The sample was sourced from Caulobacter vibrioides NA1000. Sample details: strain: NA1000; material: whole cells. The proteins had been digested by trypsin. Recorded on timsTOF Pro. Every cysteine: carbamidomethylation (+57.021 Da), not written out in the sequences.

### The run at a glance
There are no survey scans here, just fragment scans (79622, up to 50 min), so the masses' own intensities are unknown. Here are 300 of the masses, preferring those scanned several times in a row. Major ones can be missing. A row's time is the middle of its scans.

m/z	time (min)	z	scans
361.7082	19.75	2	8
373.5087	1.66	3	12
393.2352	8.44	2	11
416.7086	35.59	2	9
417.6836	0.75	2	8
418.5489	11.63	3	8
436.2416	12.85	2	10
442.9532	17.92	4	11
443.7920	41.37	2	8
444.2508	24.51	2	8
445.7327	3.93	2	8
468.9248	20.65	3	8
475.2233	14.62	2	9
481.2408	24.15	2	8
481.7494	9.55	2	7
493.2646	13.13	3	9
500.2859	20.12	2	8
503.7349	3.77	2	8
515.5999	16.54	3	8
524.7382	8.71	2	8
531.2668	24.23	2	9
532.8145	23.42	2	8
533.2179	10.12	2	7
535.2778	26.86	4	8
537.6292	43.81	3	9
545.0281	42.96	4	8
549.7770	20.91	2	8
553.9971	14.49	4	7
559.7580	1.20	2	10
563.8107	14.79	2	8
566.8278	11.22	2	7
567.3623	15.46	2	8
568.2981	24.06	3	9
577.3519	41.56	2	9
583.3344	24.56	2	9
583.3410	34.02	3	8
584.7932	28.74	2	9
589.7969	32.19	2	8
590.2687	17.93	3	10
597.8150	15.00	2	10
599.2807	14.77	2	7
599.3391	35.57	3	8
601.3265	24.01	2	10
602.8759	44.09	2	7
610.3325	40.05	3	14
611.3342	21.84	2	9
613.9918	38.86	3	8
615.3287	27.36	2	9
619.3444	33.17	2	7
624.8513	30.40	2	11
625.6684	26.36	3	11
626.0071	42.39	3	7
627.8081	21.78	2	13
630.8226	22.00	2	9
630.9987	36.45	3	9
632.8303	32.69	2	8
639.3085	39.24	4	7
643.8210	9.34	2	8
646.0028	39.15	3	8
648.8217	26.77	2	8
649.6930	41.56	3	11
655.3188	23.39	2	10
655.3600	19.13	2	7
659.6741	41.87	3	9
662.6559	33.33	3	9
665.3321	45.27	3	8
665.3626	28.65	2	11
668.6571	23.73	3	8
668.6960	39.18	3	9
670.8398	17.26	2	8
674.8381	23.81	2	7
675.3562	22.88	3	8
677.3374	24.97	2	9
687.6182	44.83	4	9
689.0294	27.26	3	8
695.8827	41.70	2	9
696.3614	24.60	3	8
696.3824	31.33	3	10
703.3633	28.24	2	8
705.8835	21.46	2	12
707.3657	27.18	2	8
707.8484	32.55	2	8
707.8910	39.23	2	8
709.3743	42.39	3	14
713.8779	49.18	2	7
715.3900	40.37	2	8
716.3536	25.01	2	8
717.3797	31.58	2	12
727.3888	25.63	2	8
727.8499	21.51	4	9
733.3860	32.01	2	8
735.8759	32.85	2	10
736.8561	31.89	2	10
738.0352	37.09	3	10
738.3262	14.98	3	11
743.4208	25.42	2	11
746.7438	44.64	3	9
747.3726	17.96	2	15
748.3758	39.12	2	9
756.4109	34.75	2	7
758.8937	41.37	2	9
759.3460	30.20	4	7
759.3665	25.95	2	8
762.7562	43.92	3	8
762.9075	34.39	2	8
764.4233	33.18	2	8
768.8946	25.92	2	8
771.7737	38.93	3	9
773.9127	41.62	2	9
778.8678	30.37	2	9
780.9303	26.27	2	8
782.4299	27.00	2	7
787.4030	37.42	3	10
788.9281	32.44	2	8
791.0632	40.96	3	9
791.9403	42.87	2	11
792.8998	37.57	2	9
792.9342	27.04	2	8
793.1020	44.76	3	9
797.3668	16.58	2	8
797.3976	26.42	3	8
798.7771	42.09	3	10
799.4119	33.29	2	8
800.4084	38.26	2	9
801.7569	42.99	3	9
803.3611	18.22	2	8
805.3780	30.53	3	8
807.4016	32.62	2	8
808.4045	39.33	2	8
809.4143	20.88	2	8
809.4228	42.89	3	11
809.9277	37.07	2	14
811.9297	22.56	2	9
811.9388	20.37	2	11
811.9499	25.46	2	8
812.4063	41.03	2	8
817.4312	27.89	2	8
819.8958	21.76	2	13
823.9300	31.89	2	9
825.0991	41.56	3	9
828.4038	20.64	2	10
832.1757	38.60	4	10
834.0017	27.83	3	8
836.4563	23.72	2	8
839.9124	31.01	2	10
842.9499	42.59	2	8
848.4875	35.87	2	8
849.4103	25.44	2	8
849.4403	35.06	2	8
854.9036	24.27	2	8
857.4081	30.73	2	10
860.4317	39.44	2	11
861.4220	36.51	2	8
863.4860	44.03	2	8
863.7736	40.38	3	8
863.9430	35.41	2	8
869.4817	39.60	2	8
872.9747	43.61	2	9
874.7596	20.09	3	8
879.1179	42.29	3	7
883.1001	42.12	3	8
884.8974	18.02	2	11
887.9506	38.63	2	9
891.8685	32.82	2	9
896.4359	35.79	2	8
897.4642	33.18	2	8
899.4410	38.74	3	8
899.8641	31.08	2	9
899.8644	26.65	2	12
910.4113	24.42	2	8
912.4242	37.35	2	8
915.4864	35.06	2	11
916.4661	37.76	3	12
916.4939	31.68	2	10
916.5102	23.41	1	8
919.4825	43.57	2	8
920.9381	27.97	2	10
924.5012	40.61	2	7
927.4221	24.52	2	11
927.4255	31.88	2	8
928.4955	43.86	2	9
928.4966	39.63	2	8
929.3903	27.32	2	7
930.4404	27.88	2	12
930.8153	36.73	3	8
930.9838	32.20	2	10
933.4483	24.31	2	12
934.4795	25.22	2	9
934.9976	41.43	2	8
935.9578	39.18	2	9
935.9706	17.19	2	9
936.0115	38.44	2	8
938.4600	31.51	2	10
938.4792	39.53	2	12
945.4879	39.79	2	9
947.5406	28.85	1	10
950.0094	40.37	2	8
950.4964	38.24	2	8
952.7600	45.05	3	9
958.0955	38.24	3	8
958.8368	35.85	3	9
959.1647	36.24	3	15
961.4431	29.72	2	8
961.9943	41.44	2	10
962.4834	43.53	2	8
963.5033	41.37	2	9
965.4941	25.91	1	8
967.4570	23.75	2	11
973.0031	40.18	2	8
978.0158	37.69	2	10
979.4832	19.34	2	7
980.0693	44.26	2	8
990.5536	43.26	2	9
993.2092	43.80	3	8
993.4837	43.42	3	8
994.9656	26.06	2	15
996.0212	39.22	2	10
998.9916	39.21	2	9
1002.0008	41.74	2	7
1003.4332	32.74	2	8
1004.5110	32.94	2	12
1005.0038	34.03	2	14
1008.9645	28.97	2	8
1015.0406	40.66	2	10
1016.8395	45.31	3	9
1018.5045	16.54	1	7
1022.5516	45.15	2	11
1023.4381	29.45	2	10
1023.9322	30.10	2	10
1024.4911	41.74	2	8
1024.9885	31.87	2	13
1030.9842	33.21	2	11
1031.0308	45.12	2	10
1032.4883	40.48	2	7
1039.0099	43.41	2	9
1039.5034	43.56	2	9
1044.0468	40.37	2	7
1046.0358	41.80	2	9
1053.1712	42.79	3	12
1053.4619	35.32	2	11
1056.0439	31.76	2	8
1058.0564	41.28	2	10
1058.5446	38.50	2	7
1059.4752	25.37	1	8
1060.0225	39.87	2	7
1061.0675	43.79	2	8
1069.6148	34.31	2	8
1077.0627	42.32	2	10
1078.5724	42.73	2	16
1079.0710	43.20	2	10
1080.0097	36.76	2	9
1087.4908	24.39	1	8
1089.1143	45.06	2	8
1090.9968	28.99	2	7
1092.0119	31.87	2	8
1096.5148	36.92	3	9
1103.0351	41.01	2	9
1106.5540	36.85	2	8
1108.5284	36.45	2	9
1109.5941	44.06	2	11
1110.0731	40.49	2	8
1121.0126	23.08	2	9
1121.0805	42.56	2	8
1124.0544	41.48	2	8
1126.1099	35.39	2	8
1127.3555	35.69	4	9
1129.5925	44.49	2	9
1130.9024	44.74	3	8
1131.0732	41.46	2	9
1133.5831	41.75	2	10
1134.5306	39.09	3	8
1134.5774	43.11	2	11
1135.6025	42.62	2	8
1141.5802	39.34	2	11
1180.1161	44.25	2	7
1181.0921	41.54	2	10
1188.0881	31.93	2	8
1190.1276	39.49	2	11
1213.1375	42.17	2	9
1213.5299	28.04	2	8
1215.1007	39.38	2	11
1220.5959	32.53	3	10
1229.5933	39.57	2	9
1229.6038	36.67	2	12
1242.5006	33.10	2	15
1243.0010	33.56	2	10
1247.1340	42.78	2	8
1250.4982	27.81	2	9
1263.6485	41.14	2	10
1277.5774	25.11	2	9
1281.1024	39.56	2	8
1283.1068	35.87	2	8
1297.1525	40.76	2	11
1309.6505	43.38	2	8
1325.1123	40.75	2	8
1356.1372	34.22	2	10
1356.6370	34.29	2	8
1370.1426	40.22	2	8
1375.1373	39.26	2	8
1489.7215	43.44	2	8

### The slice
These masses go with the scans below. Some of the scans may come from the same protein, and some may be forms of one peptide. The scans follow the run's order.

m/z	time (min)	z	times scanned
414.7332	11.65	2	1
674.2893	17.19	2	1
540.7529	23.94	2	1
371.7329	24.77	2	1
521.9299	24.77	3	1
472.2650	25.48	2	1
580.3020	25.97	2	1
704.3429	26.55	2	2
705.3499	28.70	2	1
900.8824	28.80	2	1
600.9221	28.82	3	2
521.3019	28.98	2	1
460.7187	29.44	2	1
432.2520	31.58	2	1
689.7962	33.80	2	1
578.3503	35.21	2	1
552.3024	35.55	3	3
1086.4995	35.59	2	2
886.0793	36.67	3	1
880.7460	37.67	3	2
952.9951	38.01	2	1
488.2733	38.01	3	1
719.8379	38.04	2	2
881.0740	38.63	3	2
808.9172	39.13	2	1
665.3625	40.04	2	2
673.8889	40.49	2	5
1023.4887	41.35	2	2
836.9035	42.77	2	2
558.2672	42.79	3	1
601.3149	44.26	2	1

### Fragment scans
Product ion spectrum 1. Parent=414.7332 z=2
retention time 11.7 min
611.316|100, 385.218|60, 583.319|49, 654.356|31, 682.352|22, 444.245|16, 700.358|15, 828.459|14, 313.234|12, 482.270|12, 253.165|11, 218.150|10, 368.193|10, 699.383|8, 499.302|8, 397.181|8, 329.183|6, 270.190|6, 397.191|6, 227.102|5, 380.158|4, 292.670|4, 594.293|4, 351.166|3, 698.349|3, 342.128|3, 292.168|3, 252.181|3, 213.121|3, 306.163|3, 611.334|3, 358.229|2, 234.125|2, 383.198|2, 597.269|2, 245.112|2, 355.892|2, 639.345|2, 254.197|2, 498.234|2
Leading candidate: LRDPEAK
Conf.: 0.99
Source protein: N-acetylmuramoyl-L-alanine amidase (CCNA_02650, A0A0H3CAA9)
Assignments:
  218.150 y2
  444.245 y4
  270.190 b2
  385.218 b3
  482.270 b4
  611.316 b5
  306.163 b5²⁺
  682.352 b6
  329.183 y3-H2O
  698.349 y6-NH3
  252.181 b2-H2O
  253.165 b2-NH3
  368.193 b3-NH3
  594.293 b5-NH3
  583.319 a5
  654.356 a6
  828.459 prec
  227.102 internal-PE
  342.128 internal-DPE
  498.234 internal-RDPE

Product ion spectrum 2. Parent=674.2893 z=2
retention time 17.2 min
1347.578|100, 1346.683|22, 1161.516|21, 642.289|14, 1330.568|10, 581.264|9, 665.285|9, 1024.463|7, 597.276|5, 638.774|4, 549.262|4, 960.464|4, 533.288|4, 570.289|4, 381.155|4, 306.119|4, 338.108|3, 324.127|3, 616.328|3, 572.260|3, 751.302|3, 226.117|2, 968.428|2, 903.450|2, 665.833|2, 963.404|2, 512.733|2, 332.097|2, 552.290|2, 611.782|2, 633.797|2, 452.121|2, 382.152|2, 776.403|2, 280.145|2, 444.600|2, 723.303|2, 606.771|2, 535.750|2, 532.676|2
Leading candidate: ADHGPSAN[+0.9840]GM[+15.9949]AFR
Conf.: 0.60
Source protein: 4-hydroxyphenylpyruvate dioxygenase (CCNA_02616, A0A0H3CB33), if the peptide is right
Assignments:
  597.276 y5
  1024.463 y10
  512.733 y10²⁺
  1161.516 y11
  581.264 y11²⁺
  638.774 y12²⁺
  324.127 b3
  381.155 b4
  751.302 b8
  533.288 y5-CH4SO
  960.464 y10-CH4SO
  549.262 y11-CH4SO²⁺
  572.260 y11-H2O²⁺
  306.119 b3-H2O
  665.285 prec-H2O²⁺
  1347.578 prec

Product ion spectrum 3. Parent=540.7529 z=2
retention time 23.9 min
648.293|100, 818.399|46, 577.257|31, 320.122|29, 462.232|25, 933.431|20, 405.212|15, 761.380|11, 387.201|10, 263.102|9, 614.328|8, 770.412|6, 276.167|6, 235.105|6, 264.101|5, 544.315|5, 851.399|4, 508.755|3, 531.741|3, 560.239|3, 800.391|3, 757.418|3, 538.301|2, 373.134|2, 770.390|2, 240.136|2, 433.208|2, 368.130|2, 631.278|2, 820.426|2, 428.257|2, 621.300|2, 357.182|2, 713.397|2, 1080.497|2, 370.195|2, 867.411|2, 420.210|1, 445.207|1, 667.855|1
Leading candidate: FDGIADGETR
Conf.: 0.99
Source protein: N-acetylmuramoyl-L-alanine amidase (CCNA_02650, A0A0H3CAA9)
Assignments:
  276.167 y2
  405.212 y3
  462.232 y4
  577.257 y5
  648.293 y6
  761.380 y7
  818.399 y8
  933.431 y9
  263.102 b2
  320.122 b3
  433.208 b4
  387.201 y3-H2O
  445.207 y4-NH3
  560.239 y5-NH3
  631.278 y6-NH3
  800.391 y8-H2O
  235.105 a2
  531.741 prec-H2O²⁺
  1080.497 prec
  373.134 internal-ADGE
Likely also present: M[+15.9949]YGVGEVGPR, charge 2, m/z 540.76; its peaks: b3 368.130, y6 614.328, y7 713.397, y8 770.412

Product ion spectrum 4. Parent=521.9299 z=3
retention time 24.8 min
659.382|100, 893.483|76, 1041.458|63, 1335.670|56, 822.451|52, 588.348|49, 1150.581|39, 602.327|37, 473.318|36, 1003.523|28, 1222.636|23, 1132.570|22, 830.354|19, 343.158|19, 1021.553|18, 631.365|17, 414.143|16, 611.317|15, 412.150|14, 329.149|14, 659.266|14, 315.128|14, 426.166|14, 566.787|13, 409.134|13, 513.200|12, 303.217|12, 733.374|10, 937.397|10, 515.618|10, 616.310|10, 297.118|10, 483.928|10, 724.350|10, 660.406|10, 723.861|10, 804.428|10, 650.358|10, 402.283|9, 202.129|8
Leading candidate: VENAEQAYADAVKR
Conf.: 0.99
Source protein: 4-hydroxyphenylpyruvate dioxygenase (CCNA_02616, A0A0H3CB33)
Assignments:
  303.217 y2
  402.283 y3
  473.318 y4
  588.348 y5
  659.382 y6
  822.451 y7
  893.483 y8
  1021.553 y9
  1150.581 y10
  611.317 y11²⁺
  1335.670 y12
  343.158 b3
  804.428 y7-H2O
  1003.523 y9-H2O
  1132.570 y10-H2O
  566.787 y10-H2O²⁺
  723.861 y13-H2O²⁺
  724.350 y13-NH3²⁺
  329.149 internal-AEQ

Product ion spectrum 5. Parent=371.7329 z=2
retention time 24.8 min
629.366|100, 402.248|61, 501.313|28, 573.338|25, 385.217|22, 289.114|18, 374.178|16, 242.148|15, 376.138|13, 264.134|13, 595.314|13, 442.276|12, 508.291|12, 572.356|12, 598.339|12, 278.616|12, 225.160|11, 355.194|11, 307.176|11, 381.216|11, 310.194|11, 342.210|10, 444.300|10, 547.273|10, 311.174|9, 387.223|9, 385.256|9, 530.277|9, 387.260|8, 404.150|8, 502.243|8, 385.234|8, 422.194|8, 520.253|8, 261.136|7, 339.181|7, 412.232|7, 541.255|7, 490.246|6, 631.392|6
Leading candidate: LGAVGLGR
Conf.: 0.90
Source protein: Carboxypeptidase Q (CCNA_02627, A0A0H3CB13)
Assignments:
  402.248 y4
  501.313 y5
  572.356 y6
  629.366 y7
  242.148 b3
  385.217 y4-NH3

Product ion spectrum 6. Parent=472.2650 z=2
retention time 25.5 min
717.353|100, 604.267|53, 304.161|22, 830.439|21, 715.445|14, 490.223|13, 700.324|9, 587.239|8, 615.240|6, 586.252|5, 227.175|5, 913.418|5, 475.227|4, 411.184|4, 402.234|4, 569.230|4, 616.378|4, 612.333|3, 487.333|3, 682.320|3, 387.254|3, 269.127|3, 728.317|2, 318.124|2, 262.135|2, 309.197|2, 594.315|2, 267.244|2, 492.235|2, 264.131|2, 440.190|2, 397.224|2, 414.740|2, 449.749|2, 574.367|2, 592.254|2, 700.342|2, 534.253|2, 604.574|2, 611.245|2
Leading candidate: LLLNGEER
Conf.: 0.99
Source protein: ThiaminS ubiquitin-like sulfur carrier protein ThiS (thiS, A0A0H3C965)
Assignments:
  304.161 y2
  490.223 y4
  604.267 y5
  717.353 y6
  830.439 y7
  227.175 b2
  586.252 y5-H2O
  587.239 y5-NH3
  700.324 y6-NH3

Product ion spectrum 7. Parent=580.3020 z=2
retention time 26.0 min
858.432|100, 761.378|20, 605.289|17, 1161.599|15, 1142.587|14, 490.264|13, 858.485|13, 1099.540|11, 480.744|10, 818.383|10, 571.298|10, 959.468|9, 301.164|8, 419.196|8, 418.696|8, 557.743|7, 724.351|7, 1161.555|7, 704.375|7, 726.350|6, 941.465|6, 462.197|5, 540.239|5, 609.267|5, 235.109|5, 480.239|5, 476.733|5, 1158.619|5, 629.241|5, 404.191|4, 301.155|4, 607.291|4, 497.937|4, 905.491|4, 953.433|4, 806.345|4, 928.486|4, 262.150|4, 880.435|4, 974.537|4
Leading candidate: SITPGVDVESR
Conf.: 0.99
Source protein: Nickel-cobalt-cadmium resistance protein NccB (CCNA_02807, A0A0H3CAR8)
Assignments:
  262.150 y2
  490.264 y4
  605.289 y5
  761.378 y7
  858.432 y8
  959.468 y9
  480.239 y9²⁺
  941.465 y9-H2O
  880.435 b9-H2O
  571.298 prec-H2O²⁺

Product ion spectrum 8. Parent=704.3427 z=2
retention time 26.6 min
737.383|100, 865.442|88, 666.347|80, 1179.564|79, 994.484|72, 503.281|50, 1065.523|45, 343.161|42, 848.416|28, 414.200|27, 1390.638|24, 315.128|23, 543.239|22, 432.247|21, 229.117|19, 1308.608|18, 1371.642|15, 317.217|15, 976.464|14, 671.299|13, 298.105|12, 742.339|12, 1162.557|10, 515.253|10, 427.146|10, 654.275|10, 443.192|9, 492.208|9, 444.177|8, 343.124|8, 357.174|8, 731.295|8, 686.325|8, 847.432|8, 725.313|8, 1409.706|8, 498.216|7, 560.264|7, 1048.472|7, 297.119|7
Relative to scan 4, this peptide measures about 156.10 Da lighter. Shared peaks include scan 4's b3. Moved by the same mass: scan 4's y4 to 317.217 (y3 here), y5 to 432.247 (y4 here), y6 to 503.281 (y5 here), y7 to 666.347 (y6 here), y8 to 737.383 (y7 here).
Leading candidate: VENAEQAYADAVK
Conf.: 0.99
Source protein: 4-hydroxyphenylpyruvate dioxygenase (CCNA_02616, A0A0H3CB33)
Assignments:
  317.217 y3
  432.247 y4
  503.281 y5
  666.347 y6
  737.383 y7
  865.442 y8
  994.484 y9
  1065.523 y10
  1179.564 y11
  1308.608 y12
  229.117 b2
  343.161 b3
  414.200 b4
  543.239 b5
  671.299 b6
  742.339 b7
  847.432 y8-H2O
  848.416 y8-NH3
  976.464 y9-H2O
  654.275 b6-NH3
  725.313 b7-NH3
  297.119 internal-ENA-H2O
  315.128 internal-ENA
  357.174 internal-ADAV
  443.192 internal-NAEQ
  492.208 internal-EQAY

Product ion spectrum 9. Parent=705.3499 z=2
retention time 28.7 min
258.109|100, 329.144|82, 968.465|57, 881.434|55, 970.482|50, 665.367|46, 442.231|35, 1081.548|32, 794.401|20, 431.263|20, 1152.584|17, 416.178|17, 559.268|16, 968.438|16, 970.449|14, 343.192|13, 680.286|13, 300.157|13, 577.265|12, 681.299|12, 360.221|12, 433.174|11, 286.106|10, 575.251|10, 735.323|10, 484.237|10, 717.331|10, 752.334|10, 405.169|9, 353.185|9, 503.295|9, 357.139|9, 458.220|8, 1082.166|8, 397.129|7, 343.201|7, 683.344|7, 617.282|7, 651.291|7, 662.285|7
Leading candidate: DAAAISSEYAAAAAK
Conf.: 0.99
Source protein: Nickel-cobalt-cadmium resistance protein NccB (CCNA_02807, A0A0H3CAR8)
Assignments:
  360.221 y4
  431.263 y5
  794.401 y8
  881.434 y9
  968.465 y10
  1081.548 y11
  1152.584 y12
  258.109 b3
  329.144 b4
  442.231 b5
  343.201 y4-NH3

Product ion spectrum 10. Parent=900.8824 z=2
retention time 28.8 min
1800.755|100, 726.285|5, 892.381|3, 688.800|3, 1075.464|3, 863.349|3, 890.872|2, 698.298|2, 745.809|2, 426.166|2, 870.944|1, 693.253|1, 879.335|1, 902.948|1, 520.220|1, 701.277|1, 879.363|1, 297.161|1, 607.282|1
Leading candidate: YFDYHHTMDDTLDK
Conf.: 0.90
Source protein: Carboxypeptidase Q (CCNA_02627, A0A0H3CB13)
Assignments:
  1075.464 y9
  745.809 y12²⁺
  426.166 b3
  726.285 b5
  863.349 b6
  892.381 prec-NH3²⁺
  1800.755 prec

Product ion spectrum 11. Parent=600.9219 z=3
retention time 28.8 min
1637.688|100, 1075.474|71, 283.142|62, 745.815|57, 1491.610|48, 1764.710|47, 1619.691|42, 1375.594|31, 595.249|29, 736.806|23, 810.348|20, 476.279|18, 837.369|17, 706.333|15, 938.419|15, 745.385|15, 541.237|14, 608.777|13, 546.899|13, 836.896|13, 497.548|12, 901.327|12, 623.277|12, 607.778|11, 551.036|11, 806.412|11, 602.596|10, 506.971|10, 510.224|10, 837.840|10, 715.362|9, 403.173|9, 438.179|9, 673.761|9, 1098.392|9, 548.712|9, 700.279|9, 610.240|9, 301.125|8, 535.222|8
Leading candidate: YFDYHHTMDDTLDK
Conf.: 0.99
Source protein: Carboxypeptidase Q (CCNA_02627, A0A0H3CB13)
Assignments:
  476.279 y4
  706.333 y6
  837.369 y7
  938.419 y8
  1075.474 y9
  1375.594 y11
  745.815 y12²⁺
  497.548 y12³⁺
  1637.688 y13
  736.806 y12-H2O²⁺
  1619.691 y13-H2O
  810.348 y13-H2O²⁺
  283.142 a2
  595.249 prec-NH3³⁺

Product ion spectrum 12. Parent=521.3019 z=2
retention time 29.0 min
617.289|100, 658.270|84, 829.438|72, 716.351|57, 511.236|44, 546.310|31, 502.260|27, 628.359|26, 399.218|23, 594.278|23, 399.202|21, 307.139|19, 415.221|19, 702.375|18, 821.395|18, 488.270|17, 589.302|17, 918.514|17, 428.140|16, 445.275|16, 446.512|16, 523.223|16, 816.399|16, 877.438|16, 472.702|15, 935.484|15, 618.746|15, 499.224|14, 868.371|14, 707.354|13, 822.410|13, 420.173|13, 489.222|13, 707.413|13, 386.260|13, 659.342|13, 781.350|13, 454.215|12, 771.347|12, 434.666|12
Leading candidate: VLIVDEPTR
Conf.: 0.99
Source protein: Inositol transport ATP-binding protein IatA (iatA, A0A0H3C4W6)
Assignments:
  502.260 y4
  617.289 y5
  716.351 y6
  829.438 y7
  415.221 y7²⁺

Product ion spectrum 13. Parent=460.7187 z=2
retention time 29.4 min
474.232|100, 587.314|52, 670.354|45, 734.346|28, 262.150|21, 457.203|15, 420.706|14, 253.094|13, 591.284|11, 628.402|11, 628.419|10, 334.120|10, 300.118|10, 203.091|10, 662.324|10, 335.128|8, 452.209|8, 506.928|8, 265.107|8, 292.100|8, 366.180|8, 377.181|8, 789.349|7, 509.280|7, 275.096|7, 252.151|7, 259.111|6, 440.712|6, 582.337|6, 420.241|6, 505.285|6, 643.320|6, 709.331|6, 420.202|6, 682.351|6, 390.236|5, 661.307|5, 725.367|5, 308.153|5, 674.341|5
Leading candidate: WM[+15.9949]IPDSR
Conf.: 0.99
Source protein: N-acetylmuramoyl-L-alanine amidase (CCNA_02650, A0A0H3CAA9)
Assignments:
  262.150 y2
  377.181 y3
  474.232 y4
  587.314 y5
  734.346 y6
  334.120 b2
  457.203 y4-NH3
  670.354 y6-CH4SO
  452.209 prec-NH3²⁺
  300.118 internal-PDS

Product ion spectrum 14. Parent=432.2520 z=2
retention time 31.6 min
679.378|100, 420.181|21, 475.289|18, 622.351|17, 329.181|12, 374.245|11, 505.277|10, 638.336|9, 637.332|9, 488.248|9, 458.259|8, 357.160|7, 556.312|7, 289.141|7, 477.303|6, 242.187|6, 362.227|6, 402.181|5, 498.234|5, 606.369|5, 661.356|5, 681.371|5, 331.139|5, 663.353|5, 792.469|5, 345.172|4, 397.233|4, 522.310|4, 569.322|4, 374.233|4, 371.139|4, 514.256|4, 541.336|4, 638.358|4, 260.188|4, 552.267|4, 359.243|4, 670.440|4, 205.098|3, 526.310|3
Leading candidate: ALGFTNIK
Conf.: 0.99
Source protein: Carboxypeptidase Q (CCNA_02627, A0A0H3CB13)
Assignments:
  374.245 y3
  475.289 y4
  622.351 y5
  679.378 y6
  792.469 y7
  242.187 y2-H2O
  458.259 y4-NH3
  661.356 y6-H2O
  205.098 internal-GF
  329.181 internal-TNI

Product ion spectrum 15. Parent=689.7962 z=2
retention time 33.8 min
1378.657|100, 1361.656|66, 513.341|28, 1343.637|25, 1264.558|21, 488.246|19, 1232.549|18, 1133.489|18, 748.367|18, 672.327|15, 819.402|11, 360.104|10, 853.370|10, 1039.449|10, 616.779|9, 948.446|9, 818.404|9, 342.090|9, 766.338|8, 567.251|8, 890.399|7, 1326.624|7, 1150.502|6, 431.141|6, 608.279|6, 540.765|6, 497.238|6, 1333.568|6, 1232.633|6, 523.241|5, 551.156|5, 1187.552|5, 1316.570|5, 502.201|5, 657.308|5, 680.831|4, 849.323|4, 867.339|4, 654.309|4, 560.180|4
Leading candidate: DDEAEAMEALER
Conf.: 0.90
Source protein: Endoribonuclease YbeY (ybeY, B8GX09)
Assignments:
  748.367 y6
  819.402 y7
  948.446 y8
  360.104 b3
  431.141 b4
  560.180 b5
  342.090 b3-H2O
Likely also present: LPQWSYDPSER, charge 2, m/z 689.33; its peaks: y4 488.246, y6 766.338, y7 853.370, b7 890.399, y8 1039.449, y10 1264.558

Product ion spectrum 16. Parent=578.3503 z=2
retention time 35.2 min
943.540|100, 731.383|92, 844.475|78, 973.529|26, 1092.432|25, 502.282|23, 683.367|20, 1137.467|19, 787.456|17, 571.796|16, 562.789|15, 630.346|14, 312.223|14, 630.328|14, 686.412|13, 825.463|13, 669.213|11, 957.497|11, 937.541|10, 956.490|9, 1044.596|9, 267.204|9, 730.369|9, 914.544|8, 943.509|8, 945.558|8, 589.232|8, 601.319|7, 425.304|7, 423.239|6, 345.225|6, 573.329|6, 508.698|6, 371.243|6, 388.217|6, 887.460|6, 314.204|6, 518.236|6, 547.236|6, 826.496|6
Leading candidate: IVVITQPMVR
Conf.: 0.99
Source protein: Carboxypeptidase Q (CCNA_02627, A0A0H3CB13)
Assignments:
  502.282 y4
  630.346 y5
  731.383 y6
  844.475 y7
  943.540 y8
  312.223 b3
  425.304 b4

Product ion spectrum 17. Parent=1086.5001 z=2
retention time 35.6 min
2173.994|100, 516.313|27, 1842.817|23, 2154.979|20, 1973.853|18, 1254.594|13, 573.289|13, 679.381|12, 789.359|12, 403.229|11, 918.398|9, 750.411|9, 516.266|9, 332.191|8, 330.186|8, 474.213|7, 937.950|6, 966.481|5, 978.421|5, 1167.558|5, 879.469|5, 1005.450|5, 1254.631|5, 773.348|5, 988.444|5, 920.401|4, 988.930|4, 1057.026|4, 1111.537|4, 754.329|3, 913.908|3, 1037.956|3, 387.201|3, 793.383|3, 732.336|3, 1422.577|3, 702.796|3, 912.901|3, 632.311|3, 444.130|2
Leading candidate: VVMWGSEESGGSSEAYLAANK
Conf.: 0.99
Source protein: Carboxypeptidase Q (CCNA_02627, A0A0H3CB13)
Assignments:
  332.191 y3
  403.229 y4
  516.313 y5
  679.381 y6
  750.411 y7
  879.469 y8
  966.481 y9
  1167.558 y12
  1254.594 y13
  1842.817 y18
  1973.853 y19
  330.186 b3
  516.266 b4
  573.289 b5
  789.359 b7
  918.398 b8
  1005.450 b9
  1422.577 b14
  912.901 y18-H2O²⁺
  978.421 y19-H2O²⁺
  474.213 internal-VMWG

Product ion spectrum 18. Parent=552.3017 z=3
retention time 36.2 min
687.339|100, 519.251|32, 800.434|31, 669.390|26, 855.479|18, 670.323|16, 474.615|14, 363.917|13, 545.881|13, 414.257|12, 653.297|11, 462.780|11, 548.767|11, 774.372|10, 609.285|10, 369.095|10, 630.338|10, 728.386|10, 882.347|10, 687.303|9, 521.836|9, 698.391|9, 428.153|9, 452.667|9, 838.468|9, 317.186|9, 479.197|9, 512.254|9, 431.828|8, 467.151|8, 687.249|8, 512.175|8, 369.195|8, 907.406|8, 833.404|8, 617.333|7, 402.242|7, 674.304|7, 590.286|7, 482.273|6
Leading candidate: KIEVQAWLPASDAAR
Conf.: 0.90
Source protein: Nickel-cobalt-cadmium resistance protein NccB (CCNA_02807, A0A0H3CAR8)
Assignments:
  519.251 y5
  590.286 y6
  687.339 y7
  800.434 y8
  669.390 b6
  855.479 b7

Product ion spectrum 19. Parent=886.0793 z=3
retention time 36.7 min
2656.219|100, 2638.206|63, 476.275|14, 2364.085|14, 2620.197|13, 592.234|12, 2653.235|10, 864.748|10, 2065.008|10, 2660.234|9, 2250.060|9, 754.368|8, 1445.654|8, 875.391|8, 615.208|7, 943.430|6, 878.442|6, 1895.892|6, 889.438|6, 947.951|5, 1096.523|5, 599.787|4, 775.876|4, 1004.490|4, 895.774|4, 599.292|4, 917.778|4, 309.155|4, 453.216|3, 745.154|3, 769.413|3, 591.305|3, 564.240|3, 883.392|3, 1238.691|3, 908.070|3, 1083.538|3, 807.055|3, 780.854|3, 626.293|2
Leading candidate: QYNGEGIQHLAM[+15.9949]TTDNIYDTVEK
Conf.: 0.90
Source protein: 4-hydroxyphenylpyruvate dioxygenase (CCNA_02616, A0A0H3CB33)
Assignments:
  476.275 y4
  591.305 y5
  754.368 y6
  1096.523 y9
  599.292 y10²⁺
  1445.654 y12
  947.951 y16²⁺
  1004.490 y17²⁺
  2065.008 y18
  592.234 b5
  943.430 b17-NH3²⁺
  2364.085 b21-NH3
  864.748 prec-CH4SO³⁺

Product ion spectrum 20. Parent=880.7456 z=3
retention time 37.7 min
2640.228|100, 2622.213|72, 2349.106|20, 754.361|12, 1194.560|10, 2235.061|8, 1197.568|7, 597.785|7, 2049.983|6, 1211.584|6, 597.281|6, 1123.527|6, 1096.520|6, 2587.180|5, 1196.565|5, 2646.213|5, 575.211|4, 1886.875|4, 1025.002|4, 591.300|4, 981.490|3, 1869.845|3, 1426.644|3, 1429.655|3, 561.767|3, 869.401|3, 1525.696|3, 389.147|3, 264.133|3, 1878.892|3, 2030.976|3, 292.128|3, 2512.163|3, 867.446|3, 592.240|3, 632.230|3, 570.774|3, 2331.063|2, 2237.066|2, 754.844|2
Against scan 19, this peptide measures about 16.00 Da lighter. Shared peaks include scan 19's b5, y5, y6 and y9. Shifted by that mass: that scan's y12 to 1429.655.
Leading candidate: QYNGEGIQHLAMTTDNIYDTVEK
Conf.: 0.99
Source protein: 4-hydroxyphenylpyruvate dioxygenase (CCNA_02616, A0A0H3CB33)
Assignments:
  591.300 y5
  754.361 y6
  867.446 y7
  981.490 y8
  1096.520 y9
  1197.568 y10
  1429.655 y12
  1878.892 y16
  1025.002 y18²⁺
  2235.061 y20
  2349.106 y21
  2512.163 y22
  292.128 b2
  592.240 b5
  570.774 b10²⁺
  1211.584 b11
  1886.875 b17
  2030.976 y18-H2O
  2331.063 y21-H2O
  389.147 b3-NH3
  575.211 b5-NH3
  632.230 b6-NH3
  1123.527 b10-NH3
  561.767 b10-H2O²⁺
  1194.560 b11-NH3
  597.281 b11-H2O²⁺
  597.785 b11-NH3²⁺
  1426.644 b13-NH3
  1869.845 b17-NH3
  264.133 a2
  2640.228 prec

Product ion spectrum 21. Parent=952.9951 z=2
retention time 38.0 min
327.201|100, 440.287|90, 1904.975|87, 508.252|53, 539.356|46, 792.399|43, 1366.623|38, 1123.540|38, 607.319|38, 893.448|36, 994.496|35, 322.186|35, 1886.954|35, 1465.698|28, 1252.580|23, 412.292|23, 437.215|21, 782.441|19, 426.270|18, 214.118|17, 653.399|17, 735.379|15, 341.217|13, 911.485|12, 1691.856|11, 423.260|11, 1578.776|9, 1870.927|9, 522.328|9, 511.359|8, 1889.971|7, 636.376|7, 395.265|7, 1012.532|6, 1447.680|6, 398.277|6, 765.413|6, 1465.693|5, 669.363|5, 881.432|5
Leading candidate: VNLIVNEETTGQVADFR
Conf.: 0.99
Source protein: 4-hydroxyphenylpyruvate dioxygenase (CCNA_02616, A0A0H3CB33)
Assignments:
  322.186 y2
  437.215 y3
  508.252 y4
  607.319 y5
  735.379 y6
  792.399 y7
  893.448 y8
  994.496 y9
  1123.540 y10
  1252.580 y11
  1366.623 y12
  1465.693 y13
  1578.776 y14
  1691.856 y15
  214.118 b2
  327.201 b3
  440.287 b4
  539.356 b5
  653.399 b6
  782.441 b7
  911.485 b8
  1012.532 b9
  1447.680 y13-H2O
  423.260 b4-NH3
  522.328 b5-NH3
  636.376 b6-NH3
  765.413 b7-NH3
  412.292 a4
  511.359 a5
  1904.975 prec
  341.217 internal-NLI

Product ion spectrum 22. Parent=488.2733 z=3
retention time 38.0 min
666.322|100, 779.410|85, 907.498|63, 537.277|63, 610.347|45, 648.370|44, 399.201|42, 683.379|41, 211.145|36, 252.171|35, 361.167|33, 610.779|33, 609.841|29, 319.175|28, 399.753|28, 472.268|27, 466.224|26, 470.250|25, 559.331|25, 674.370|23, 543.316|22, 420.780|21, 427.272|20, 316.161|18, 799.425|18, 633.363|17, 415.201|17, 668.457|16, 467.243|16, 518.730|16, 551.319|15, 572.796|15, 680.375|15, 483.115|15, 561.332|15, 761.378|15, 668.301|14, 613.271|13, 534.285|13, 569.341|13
Leading candidate: PFTPIKLEAFGSR
Conf.: 0.99
Source protein: 6-phosphogluconolactonase (pgl, Q9A6N1)
Assignments:
  319.175 y3
  537.277 y5
  666.322 y6
  779.410 y7
  907.498 y8
  559.331 y10²⁺
  609.841 y11²⁺
  683.379 y12²⁺
  674.370 y12-H2O²⁺

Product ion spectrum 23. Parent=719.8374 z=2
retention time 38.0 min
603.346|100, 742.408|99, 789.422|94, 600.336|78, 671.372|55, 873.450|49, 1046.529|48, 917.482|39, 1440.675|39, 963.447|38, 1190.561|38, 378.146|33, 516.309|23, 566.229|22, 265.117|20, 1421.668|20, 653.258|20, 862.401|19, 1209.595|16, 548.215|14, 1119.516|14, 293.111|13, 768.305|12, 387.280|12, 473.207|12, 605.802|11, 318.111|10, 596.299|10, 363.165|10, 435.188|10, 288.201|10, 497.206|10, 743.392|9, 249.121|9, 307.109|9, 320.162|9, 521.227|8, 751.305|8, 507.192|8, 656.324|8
Leading candidate: TFADMMAAPDGALK
Conf.: 0.99
Source protein: Carboxypeptidase Q (CCNA_02627, A0A0H3CB13)
Assignments:
  600.336 y6
  671.372 y7
  742.408 y8
  873.450 y9
  1119.516 y11
  1190.561 y12
  249.121 b2
  320.162 b3
  435.188 b4
  566.229 b5
  768.305 b7
  548.215 b5-H2O
  318.111 internal-ADM

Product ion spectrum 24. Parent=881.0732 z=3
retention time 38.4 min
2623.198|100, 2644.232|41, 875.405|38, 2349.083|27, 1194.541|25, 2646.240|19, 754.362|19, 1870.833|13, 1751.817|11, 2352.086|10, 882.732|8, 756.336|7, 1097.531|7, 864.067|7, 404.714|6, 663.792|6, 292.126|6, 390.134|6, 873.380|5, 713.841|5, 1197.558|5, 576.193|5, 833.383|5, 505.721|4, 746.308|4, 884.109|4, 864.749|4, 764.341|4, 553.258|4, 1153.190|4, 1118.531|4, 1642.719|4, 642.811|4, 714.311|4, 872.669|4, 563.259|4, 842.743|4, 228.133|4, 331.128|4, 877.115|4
Relative to scan 20, this peptide measures about 0.98 Da heavier. Shared peaks include scan 20's b2, y6 and y10.
Leading candidate: QYN[+0.9840]GEGIQHLAMTTDNIYDTVEK
Conf.: 0.60
Source protein: 4-hydroxyphenylpyruvate dioxygenase (CCNA_02616, A0A0H3CB33), if the peptide is right
Assignments:
  754.362 y6
  1197.558 y10
  292.126 b2
  390.134 b3-NH3
  576.193 b5-NH3
  746.308 b7-NH3
  873.380 b8-H2O
  505.721 b9-H2O²⁺
  1194.541 b11-H2O
  663.792 b12-NH3²⁺
  714.311 b13-NH3²⁺
  764.341 b14-H2O²⁺
  1642.719 b15-H2O
  1870.833 b17-NH3
  875.405 prec-NH3³⁺
  331.128 internal-TDN

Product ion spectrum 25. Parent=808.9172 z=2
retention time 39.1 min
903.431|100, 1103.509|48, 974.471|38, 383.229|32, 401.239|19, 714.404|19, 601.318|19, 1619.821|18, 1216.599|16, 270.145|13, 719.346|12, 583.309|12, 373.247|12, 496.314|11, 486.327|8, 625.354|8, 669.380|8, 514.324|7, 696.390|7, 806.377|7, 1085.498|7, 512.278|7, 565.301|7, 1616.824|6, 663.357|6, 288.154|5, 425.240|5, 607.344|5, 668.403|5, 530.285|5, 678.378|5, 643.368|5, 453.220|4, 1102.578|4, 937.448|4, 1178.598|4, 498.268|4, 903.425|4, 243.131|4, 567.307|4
Leading candidate: SLSLIEAPSPNFDAR
Conf.: 0.70
Alternatives: SLSIIEAPSPNFDAR (0.30)
I/L variants: identical fragment masses.
Source protein: N-acetylmuramoyl-L-alanine amidase (CCNA_02650, A0A0H3CAA9)
Assignments, taking the likeliest candidate:
  719.346 y6
  806.377 y7
  903.431 y8
  974.471 y9
  1103.509 y10
  1216.599 y11
  288.154 b3
  401.239 b4
  514.324 b5
  643.368 b6
  714.404 b7
  1085.498 y10-H2O
  270.145 b3-H2O
  383.229 b4-H2O
  496.314 b5-H2O
  625.354 b6-H2O
  696.390 b7-H2O
  373.247 a4
  486.327 a5
  1616.824 prec

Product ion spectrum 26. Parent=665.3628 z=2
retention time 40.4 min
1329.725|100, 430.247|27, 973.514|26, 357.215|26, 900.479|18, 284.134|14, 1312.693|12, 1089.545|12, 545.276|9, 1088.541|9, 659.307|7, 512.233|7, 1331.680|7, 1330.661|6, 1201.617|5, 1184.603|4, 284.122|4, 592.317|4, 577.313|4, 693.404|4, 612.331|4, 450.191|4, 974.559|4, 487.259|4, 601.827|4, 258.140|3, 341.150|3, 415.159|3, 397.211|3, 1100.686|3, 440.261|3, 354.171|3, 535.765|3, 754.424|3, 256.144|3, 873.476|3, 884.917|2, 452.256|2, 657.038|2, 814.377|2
Leading candidate: KIDPGELFPWK
Conf.: 0.99
Source protein: N-acetylmuramoyl-L-alanine amidase (CCNA_02650, A0A0H3CAA9)
Assignments:
  430.247 y3
  577.313 y4
  973.514 y8
  487.259 y8²⁺
  1088.541 y9
  1201.617 y10
  357.215 b3
  256.144 b5²⁺
  900.479 b8
  592.317 b10²⁺
  535.765 y9-H2O²⁺
  1184.603 y10-NH3
  1329.725 prec
  284.122 internal-PGE
  397.211 internal-PGEL

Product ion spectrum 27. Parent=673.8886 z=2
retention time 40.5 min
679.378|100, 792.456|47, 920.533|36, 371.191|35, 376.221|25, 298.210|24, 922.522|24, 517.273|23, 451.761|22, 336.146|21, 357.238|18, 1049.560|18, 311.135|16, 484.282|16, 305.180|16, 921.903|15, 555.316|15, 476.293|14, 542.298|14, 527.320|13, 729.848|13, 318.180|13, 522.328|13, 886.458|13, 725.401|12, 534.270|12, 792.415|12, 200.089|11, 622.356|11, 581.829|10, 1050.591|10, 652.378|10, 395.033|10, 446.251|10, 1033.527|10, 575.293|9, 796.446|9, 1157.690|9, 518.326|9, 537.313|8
Leading candidate: ALIEQLGFVAASK
Conf.: 0.99
Source protein: 4-hydroxyphenylpyruvate dioxygenase (CCNA_02616, A0A0H3CB33)
Assignments:
  305.180 y3
  376.221 y4
  622.356 y6
  679.378 y7
  792.456 y8
  920.533 y9
  1049.560 y10
  581.829 y11²⁺
  298.210 b3
  555.316 b5
  451.761 y9-H2O²⁺
  537.313 b5-H2O
  527.320 a5
  318.180 internal-LGF
  371.191 internal-IEQ

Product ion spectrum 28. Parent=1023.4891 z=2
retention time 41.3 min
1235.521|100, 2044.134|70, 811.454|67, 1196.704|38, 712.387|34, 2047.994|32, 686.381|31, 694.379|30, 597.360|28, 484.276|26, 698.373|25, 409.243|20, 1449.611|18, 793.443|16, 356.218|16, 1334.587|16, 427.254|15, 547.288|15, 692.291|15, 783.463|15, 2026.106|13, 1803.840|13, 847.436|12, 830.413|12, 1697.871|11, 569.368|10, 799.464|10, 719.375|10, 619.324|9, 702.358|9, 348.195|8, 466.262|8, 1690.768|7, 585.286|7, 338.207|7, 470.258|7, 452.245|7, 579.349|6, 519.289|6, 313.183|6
Leading candidate: EILAGLDVPDPYASDEEGR
Conf.: 0.90
Source protein: Endoribonuclease YbeY (ybeY, B8GX09)
Assignments:
  692.291 y6
  1235.521 y11
  1334.587 y12
  1449.611 y13
  1690.768 y16
  1803.840 y17
  356.218 b3
  427.254 b4
  484.276 b5
  597.360 b6
  712.387 b7
  811.454 b8
  338.207 b3-H2O
  409.243 b4-H2O
  466.262 b5-H2O
  579.349 b6-H2O
  694.379 b7-H2O
  793.443 b8-H2O
  569.368 a6
  783.463 a8

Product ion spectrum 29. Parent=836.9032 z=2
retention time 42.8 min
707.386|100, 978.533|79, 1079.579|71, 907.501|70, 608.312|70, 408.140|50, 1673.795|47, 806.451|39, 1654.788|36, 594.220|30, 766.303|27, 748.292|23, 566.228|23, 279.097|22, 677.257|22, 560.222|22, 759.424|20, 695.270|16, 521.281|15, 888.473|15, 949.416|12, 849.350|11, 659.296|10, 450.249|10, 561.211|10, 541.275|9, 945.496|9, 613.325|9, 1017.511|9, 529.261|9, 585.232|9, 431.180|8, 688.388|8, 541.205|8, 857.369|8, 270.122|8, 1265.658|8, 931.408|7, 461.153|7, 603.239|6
Leading candidate: YDEWTATVVSAFQR
Conf.: 0.99
Source protein: N-acetylmuramoyl-L-alanine amidase (CCNA_02650, A0A0H3CAA9)
Assignments:
  450.249 y3
  521.281 y4
  608.312 y5
  707.386 y6
  806.451 y7
  907.501 y8
  978.533 y9
  1079.579 y10
  1265.658 y11
  279.097 b2
  408.140 b3
  594.220 b4
  695.270 b5
  766.303 b6
  677.257 b5-H2O
  748.292 b6-H2O
  849.350 b7-H2O
  566.228 a4

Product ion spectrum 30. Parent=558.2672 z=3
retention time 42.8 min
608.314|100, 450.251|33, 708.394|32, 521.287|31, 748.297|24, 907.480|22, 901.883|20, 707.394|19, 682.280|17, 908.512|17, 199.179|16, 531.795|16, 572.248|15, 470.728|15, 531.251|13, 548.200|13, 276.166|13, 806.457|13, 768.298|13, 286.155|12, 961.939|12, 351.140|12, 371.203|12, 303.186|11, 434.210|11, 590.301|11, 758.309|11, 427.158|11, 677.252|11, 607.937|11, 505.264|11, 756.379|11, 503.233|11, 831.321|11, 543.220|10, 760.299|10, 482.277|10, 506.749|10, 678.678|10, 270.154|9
The same neutral mass as scan 29, at another charge and at about the same time. Shared peaks include scan 29's y3, y4, y5, y6 and y7.
Leading candidate: YDEWTATVVSAFQR
Conf.: 0.90
Source protein: N-acetylmuramoyl-L-alanine amidase (CCNA_02650, A0A0H3CAA9)
Assignments:
  450.251 y3
  521.287 y4
  608.314 y5
  707.394 y6
  806.457 y7
  286.155 y2-NH3
  590.301 y5-H2O
  531.795 y10-NH3²⁺
  677.252 b5-H2O
  748.297 b6-H2O

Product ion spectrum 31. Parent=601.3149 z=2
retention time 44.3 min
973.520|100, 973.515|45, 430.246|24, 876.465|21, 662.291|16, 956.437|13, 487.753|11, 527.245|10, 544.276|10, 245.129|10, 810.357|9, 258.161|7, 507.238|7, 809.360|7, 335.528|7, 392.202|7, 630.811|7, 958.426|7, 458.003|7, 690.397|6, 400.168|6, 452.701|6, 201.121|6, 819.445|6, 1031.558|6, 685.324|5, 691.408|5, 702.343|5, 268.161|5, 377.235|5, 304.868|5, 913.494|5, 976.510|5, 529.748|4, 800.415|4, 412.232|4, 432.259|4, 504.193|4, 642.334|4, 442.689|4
Leading candidate: IDPGELFPWK
Conf.: 0.99
Source protein: N-acetylmuramoyl-L-alanine amidase (CCNA_02650, A0A0H3CAA9)
Assignments:
  430.246 y3
  690.397 y5
  819.445 y6
  876.465 y7
  973.515 y8
  412.232 y3-H2O
  201.121 a2
  544.276 internal-PGELF

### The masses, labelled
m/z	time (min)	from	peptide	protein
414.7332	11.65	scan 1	LRDPEAK	N-acetylmuramoyl-L-alanine amidase (A0A0H3CAA9)
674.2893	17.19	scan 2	ADHGPSAN[+0.9840]GM[+15.9949]AFR (uncertain)	4-hydroxyphenylpyruvate dioxygenase (A0A0H3CB33), if the peptide is right
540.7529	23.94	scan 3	FDGIADGETR	N-acetylmuramoyl-L-alanine amidase (A0A0H3CAA9)
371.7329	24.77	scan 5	LGAVGLGR	Carboxypeptidase Q (A0A0H3CB13)
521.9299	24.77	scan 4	VENAEQAYADAVKR	4-hydroxyphenylpyruvate dioxygenase (A0A0H3CB33)
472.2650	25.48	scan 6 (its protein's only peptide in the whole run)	LLLNGEER	thiS (rests on one peptide)
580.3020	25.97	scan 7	SITPGVDVESR	Nickel-cobalt-cadmium resistance protein NccB (A0A0H3CAR8)
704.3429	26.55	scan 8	VENAEQAYADAVK	4-hydroxyphenylpyruvate dioxygenase (A0A0H3CB33)
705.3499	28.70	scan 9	DAAAISSEYAAAAAK	Nickel-cobalt-cadmium resistance protein NccB (A0A0H3CAR8)
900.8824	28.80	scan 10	YFDYHHTMDDTLDK	Carboxypeptidase Q (A0A0H3CB13)
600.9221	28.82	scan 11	YFDYHHTMDDTLDK	Carboxypeptidase Q (A0A0H3CB13)
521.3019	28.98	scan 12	VLIVDEPTR	iatA
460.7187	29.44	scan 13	WM[+15.9949]IPDSR	N-acetylmuramoyl-L-alanine amidase (A0A0H3CAA9)
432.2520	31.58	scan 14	ALGFTNIK	Carboxypeptidase Q (A0A0H3CB13)
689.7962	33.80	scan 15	DDEAEAMEALER	ybeY
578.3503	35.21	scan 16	IVVITQPMVR	Carboxypeptidase Q (A0A0H3CB13)
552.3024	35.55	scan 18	KIEVQAWLPASDAAR	Nickel-cobalt-cadmium resistance protein NccB (A0A0H3CAR8)
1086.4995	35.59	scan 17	VVMWGSEESGGSSEAYLAANK	Carboxypeptidase Q (A0A0H3CB13)
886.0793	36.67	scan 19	QYNGEGIQHLAM[+15.9949]TTDNIYDTVEK	4-hydroxyphenylpyruvate dioxygenase (A0A0H3CB33)
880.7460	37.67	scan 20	QYNGEGIQHLAMTTDNIYDTVEK	4-hydroxyphenylpyruvate dioxygenase (A0A0H3CB33)
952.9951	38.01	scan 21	VNLIVNEETTGQVADFR	4-hydroxyphenylpyruvate dioxygenase (A0A0H3CB33)
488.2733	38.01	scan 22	PFTPIKLEAFGSR	pgl
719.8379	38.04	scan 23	TFADMMAAPDGALK	Carboxypeptidase Q (A0A0H3CB13)
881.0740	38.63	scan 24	QYN[+0.9840]GEGIQHLAMTTDNIYDTVEK (uncertain)	4-hydroxyphenylpyruvate dioxygenase (A0A0H3CB33), if the peptide is right
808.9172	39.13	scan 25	SLSLIEAPSPNFDAR (I or L uncertain)	N-acetylmuramoyl-L-alanine amidase (A0A0H3CAA9)
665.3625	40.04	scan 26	KIDPGELFPWK	N-acetylmuramoyl-L-alanine amidase (A0A0H3CAA9)
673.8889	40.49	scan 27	ALIEQLGFVAASK	4-hydroxyphenylpyruvate dioxygenase (A0A0H3CB33)
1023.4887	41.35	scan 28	EILAGLDVPDPYASDEEGR	ybeY
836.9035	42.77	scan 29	YDEWTATVVSAFQR	N-acetylmuramoyl-L-alanine amidase (A0A0H3CAA9)
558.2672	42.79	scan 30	YDEWTATVVSAFQR	N-acetylmuramoyl-L-alanine amidase (A0A0H3CAA9)
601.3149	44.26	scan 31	IDPGELFPWK	N-acetylmuramoyl-L-alanine amidase (A0A0H3CAA9)

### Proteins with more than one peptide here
- Scans 1, 3, 13, 25, 26, 29, 30 and 31: 7 peptides of N-acetylmuramoyl-L-alanine amidase (CCNA_02650, A0A0H3CAA9). These scans cover residues 2-16, 40-46, 123-129, 141-151, 201-214 and 221-230 of its 242 residues.
- Scans 4, 8, 19, 20, 21 and 27: 5 peptides of 4-hydroxyphenylpyruvate dioxygenase (CCNA_02616, A0A0H3CB33). These scans cover residues 30-42, 56-72, 86-99 and 234-256 of its 357 residues. Scans 2 and 24 may belong here too.
- Scans 5, 10, 11, 14, 16, 17 and 23: 6 peptides of Carboxypeptidase Q (CCNA_02627, A0A0H3CB13). These scans cover residues 76-83, 109-116, 134-147, 150-159, 316-336 and 416-429 of its 467 residues.
- Scans 7, 9 and 18: 3 peptides of Nickel-cobalt-cadmium resistance protein NccB (CCNA_02807, A0A0H3CAR8). These scans cover residues 150-164, 257-271 and 293-303 of its 411 residues.
- Scans 15 and 28: 2 peptides of Endoribonuclease YbeY (ybeY, B8GX09). These scans cover residues 127-157 of its 157 residues.